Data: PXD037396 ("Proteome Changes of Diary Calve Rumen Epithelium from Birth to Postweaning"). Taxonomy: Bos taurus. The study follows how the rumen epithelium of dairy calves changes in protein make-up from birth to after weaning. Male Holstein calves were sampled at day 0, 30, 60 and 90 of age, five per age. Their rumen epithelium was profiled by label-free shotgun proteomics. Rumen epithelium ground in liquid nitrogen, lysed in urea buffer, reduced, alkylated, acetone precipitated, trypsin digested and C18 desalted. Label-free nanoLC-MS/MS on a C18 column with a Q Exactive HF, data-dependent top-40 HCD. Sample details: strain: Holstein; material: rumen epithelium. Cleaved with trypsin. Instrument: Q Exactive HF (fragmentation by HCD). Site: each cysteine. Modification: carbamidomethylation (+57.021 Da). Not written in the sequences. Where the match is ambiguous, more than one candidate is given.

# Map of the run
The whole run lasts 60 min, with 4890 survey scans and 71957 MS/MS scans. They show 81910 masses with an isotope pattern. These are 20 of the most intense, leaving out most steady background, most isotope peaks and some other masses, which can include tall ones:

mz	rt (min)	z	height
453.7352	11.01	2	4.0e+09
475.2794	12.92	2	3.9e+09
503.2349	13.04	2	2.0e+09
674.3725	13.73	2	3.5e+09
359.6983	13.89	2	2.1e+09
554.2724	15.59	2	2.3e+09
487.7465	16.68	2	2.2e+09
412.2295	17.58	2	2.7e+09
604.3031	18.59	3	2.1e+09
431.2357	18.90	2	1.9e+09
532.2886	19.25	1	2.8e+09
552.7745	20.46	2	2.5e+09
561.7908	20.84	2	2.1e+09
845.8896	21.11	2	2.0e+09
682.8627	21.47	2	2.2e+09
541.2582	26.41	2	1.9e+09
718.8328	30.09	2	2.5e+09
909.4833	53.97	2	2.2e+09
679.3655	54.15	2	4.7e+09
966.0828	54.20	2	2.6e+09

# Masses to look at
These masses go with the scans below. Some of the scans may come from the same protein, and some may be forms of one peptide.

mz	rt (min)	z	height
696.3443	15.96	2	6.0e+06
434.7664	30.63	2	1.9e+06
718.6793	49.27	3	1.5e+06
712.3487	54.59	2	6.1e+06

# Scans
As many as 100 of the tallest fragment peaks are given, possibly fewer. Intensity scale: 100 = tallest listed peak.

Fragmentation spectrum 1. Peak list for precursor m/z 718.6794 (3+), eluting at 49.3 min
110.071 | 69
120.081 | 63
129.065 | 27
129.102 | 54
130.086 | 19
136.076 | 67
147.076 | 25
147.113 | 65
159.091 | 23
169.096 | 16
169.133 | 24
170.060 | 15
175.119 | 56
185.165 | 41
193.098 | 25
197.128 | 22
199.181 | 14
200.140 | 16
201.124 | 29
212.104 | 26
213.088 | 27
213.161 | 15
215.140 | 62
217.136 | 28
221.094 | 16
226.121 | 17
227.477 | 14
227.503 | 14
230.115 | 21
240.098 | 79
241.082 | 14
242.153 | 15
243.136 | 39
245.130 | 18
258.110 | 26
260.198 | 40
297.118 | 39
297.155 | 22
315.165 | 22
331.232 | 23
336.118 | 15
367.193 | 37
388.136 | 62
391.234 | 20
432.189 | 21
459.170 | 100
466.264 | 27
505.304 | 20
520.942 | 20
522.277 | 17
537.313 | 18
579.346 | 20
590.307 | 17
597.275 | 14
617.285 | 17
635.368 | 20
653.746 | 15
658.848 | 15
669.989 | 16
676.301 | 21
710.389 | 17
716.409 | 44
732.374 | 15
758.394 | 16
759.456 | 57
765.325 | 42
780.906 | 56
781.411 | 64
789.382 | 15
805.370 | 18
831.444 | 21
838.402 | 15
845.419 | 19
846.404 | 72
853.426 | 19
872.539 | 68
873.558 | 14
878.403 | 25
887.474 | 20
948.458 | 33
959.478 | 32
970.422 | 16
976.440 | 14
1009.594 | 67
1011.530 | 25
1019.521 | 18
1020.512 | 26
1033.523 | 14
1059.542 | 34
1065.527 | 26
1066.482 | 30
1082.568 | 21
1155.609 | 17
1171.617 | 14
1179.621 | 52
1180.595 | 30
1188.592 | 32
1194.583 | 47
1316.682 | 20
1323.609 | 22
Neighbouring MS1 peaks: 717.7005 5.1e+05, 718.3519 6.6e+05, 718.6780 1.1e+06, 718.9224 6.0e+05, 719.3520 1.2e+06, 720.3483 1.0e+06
Assignment: EQGYDPFKEDLDHLVGYK picked at isotope +1
ID confidence: very high, 99%
Other candidates: none close
Source protein: Nucleotide triphosphate diphosphatase NUDT15 (NUDT15, E1B7T3)
Annotation: immonium H 110.071; immonium F 120.081; y1-H2O 129.102; y1-NH3 130.086; immonium Y 136.076; y2-NH3(2+) 147.076; y1 147.113; a2 230.115; b2-H2O 240.098; b2-NH3 241.082; b2 258.110; b3-H2O 297.118; internal GYD 336.118; y3 367.193; y4 466.264; y5 579.346; y11(2+) 658.848; y6 716.409; y12(2+) 732.374; y13(2+) 780.906; y13(2+) M+1 781.411; y7 831.444; y16(2+) 948.458; y9 1059.542; y10 1188.592; y11 1316.682

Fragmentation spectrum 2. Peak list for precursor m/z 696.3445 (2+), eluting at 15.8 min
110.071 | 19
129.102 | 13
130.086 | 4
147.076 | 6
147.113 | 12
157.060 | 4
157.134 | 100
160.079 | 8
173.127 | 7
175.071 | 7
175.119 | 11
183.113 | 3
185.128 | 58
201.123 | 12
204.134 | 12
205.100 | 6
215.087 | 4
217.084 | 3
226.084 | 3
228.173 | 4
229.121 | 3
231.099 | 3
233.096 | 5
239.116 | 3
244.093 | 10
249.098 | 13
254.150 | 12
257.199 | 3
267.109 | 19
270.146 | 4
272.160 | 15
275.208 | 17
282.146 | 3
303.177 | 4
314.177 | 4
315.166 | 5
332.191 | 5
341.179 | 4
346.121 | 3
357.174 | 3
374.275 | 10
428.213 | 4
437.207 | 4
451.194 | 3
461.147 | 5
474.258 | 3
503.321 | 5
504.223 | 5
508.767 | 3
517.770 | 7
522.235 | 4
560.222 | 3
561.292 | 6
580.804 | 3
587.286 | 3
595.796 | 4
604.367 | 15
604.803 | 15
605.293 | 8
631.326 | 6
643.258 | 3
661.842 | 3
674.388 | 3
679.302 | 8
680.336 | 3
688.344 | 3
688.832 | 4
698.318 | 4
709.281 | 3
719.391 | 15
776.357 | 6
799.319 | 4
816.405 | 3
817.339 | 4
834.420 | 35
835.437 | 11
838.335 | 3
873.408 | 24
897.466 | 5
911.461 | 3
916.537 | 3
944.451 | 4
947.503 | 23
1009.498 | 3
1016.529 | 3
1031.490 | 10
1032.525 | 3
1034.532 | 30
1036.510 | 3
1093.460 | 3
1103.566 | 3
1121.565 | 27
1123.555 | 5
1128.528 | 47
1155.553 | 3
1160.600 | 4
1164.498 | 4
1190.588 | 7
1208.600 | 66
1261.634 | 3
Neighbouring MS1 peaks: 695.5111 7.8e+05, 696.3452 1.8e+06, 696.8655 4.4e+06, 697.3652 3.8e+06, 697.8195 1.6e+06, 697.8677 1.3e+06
Assignment: unknown

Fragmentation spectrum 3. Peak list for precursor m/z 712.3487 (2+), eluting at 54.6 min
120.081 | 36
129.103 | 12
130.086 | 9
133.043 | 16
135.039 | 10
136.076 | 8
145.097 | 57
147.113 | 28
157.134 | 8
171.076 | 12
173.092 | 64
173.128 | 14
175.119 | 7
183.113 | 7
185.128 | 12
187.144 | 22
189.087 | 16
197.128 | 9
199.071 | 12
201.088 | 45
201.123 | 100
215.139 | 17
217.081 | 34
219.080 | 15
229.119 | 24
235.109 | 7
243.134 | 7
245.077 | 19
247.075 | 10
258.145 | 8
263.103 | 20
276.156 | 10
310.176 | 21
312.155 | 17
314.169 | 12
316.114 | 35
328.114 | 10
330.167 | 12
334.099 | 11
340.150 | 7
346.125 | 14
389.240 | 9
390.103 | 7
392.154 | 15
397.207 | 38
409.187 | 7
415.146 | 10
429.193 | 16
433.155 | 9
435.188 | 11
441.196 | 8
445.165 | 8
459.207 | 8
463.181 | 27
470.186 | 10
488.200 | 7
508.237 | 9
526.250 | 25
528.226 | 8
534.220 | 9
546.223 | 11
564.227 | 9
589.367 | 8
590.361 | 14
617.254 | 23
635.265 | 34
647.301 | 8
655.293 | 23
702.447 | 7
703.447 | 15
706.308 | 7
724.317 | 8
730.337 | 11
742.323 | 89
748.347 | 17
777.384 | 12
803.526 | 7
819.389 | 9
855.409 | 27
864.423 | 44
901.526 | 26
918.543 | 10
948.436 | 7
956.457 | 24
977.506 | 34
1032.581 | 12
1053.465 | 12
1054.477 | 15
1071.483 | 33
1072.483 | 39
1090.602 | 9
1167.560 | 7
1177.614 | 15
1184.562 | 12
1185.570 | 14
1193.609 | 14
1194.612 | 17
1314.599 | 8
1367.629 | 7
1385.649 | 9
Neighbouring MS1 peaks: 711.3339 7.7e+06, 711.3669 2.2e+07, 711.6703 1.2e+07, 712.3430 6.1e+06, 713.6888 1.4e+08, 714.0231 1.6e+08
Assignment: DMSLLSCLESLR
ID confidence: high, 90%
Other candidates: none close
Source protein: Diaphanous related formin 1 (DIAPH1, A0ABI0NVG4)
Annotation: immonium C(cam) 133.043; y1 175.119; a2 219.080; b2 247.075; b6 647.301; y6 777.384; y7 864.423; y8 977.506; y9 1090.602; y10 1177.614

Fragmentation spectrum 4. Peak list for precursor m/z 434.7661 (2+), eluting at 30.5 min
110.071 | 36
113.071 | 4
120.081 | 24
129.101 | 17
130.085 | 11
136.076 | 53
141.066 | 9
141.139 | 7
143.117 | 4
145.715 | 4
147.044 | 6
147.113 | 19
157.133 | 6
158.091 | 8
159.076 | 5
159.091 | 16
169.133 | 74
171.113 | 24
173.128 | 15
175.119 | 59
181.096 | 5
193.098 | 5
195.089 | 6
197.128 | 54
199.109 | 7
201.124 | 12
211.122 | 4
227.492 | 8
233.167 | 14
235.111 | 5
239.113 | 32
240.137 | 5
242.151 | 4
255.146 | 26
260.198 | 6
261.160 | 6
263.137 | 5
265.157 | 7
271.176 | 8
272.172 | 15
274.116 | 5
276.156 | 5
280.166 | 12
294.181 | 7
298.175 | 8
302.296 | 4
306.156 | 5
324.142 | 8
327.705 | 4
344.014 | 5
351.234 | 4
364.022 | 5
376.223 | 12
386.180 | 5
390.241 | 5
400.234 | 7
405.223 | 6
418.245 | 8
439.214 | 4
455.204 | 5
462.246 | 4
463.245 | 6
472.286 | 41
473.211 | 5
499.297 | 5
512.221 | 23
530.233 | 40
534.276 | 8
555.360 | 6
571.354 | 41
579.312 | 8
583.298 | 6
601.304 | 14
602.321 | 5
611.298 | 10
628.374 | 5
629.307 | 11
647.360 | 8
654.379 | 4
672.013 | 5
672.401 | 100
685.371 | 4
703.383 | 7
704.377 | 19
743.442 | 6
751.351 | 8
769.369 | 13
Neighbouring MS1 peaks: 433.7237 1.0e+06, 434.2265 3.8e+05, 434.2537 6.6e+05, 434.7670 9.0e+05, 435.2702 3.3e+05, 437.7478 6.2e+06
Assignment: LSPVISPR
ID confidence: low, 40%
Other candidates: none of these (low, 60%)
Source protein: Phosphodiesterase (PDE4D, A0AAA9S3N4), if the peptide is right
Annotation: y1-NH3 158.091; a2 173.128; y1 175.119; b2 201.124; y2-NH3 255.146; y2 272.172; b3-H2O 280.166; b3 298.175; y4 472.286; y5 571.354

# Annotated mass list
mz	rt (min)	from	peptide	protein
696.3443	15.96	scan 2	unlabelled	-
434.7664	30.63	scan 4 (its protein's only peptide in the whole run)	LSPVISPR (only a guess)	PDE4D, if the peptide is right (rests on one peptide)
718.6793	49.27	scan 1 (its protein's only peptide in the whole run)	EQGYDPFKEDLDHLVGYK picked at isotope +1	NUDT15 (rests on one peptide)
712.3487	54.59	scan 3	DMSLLSCLESLR	DIAPH1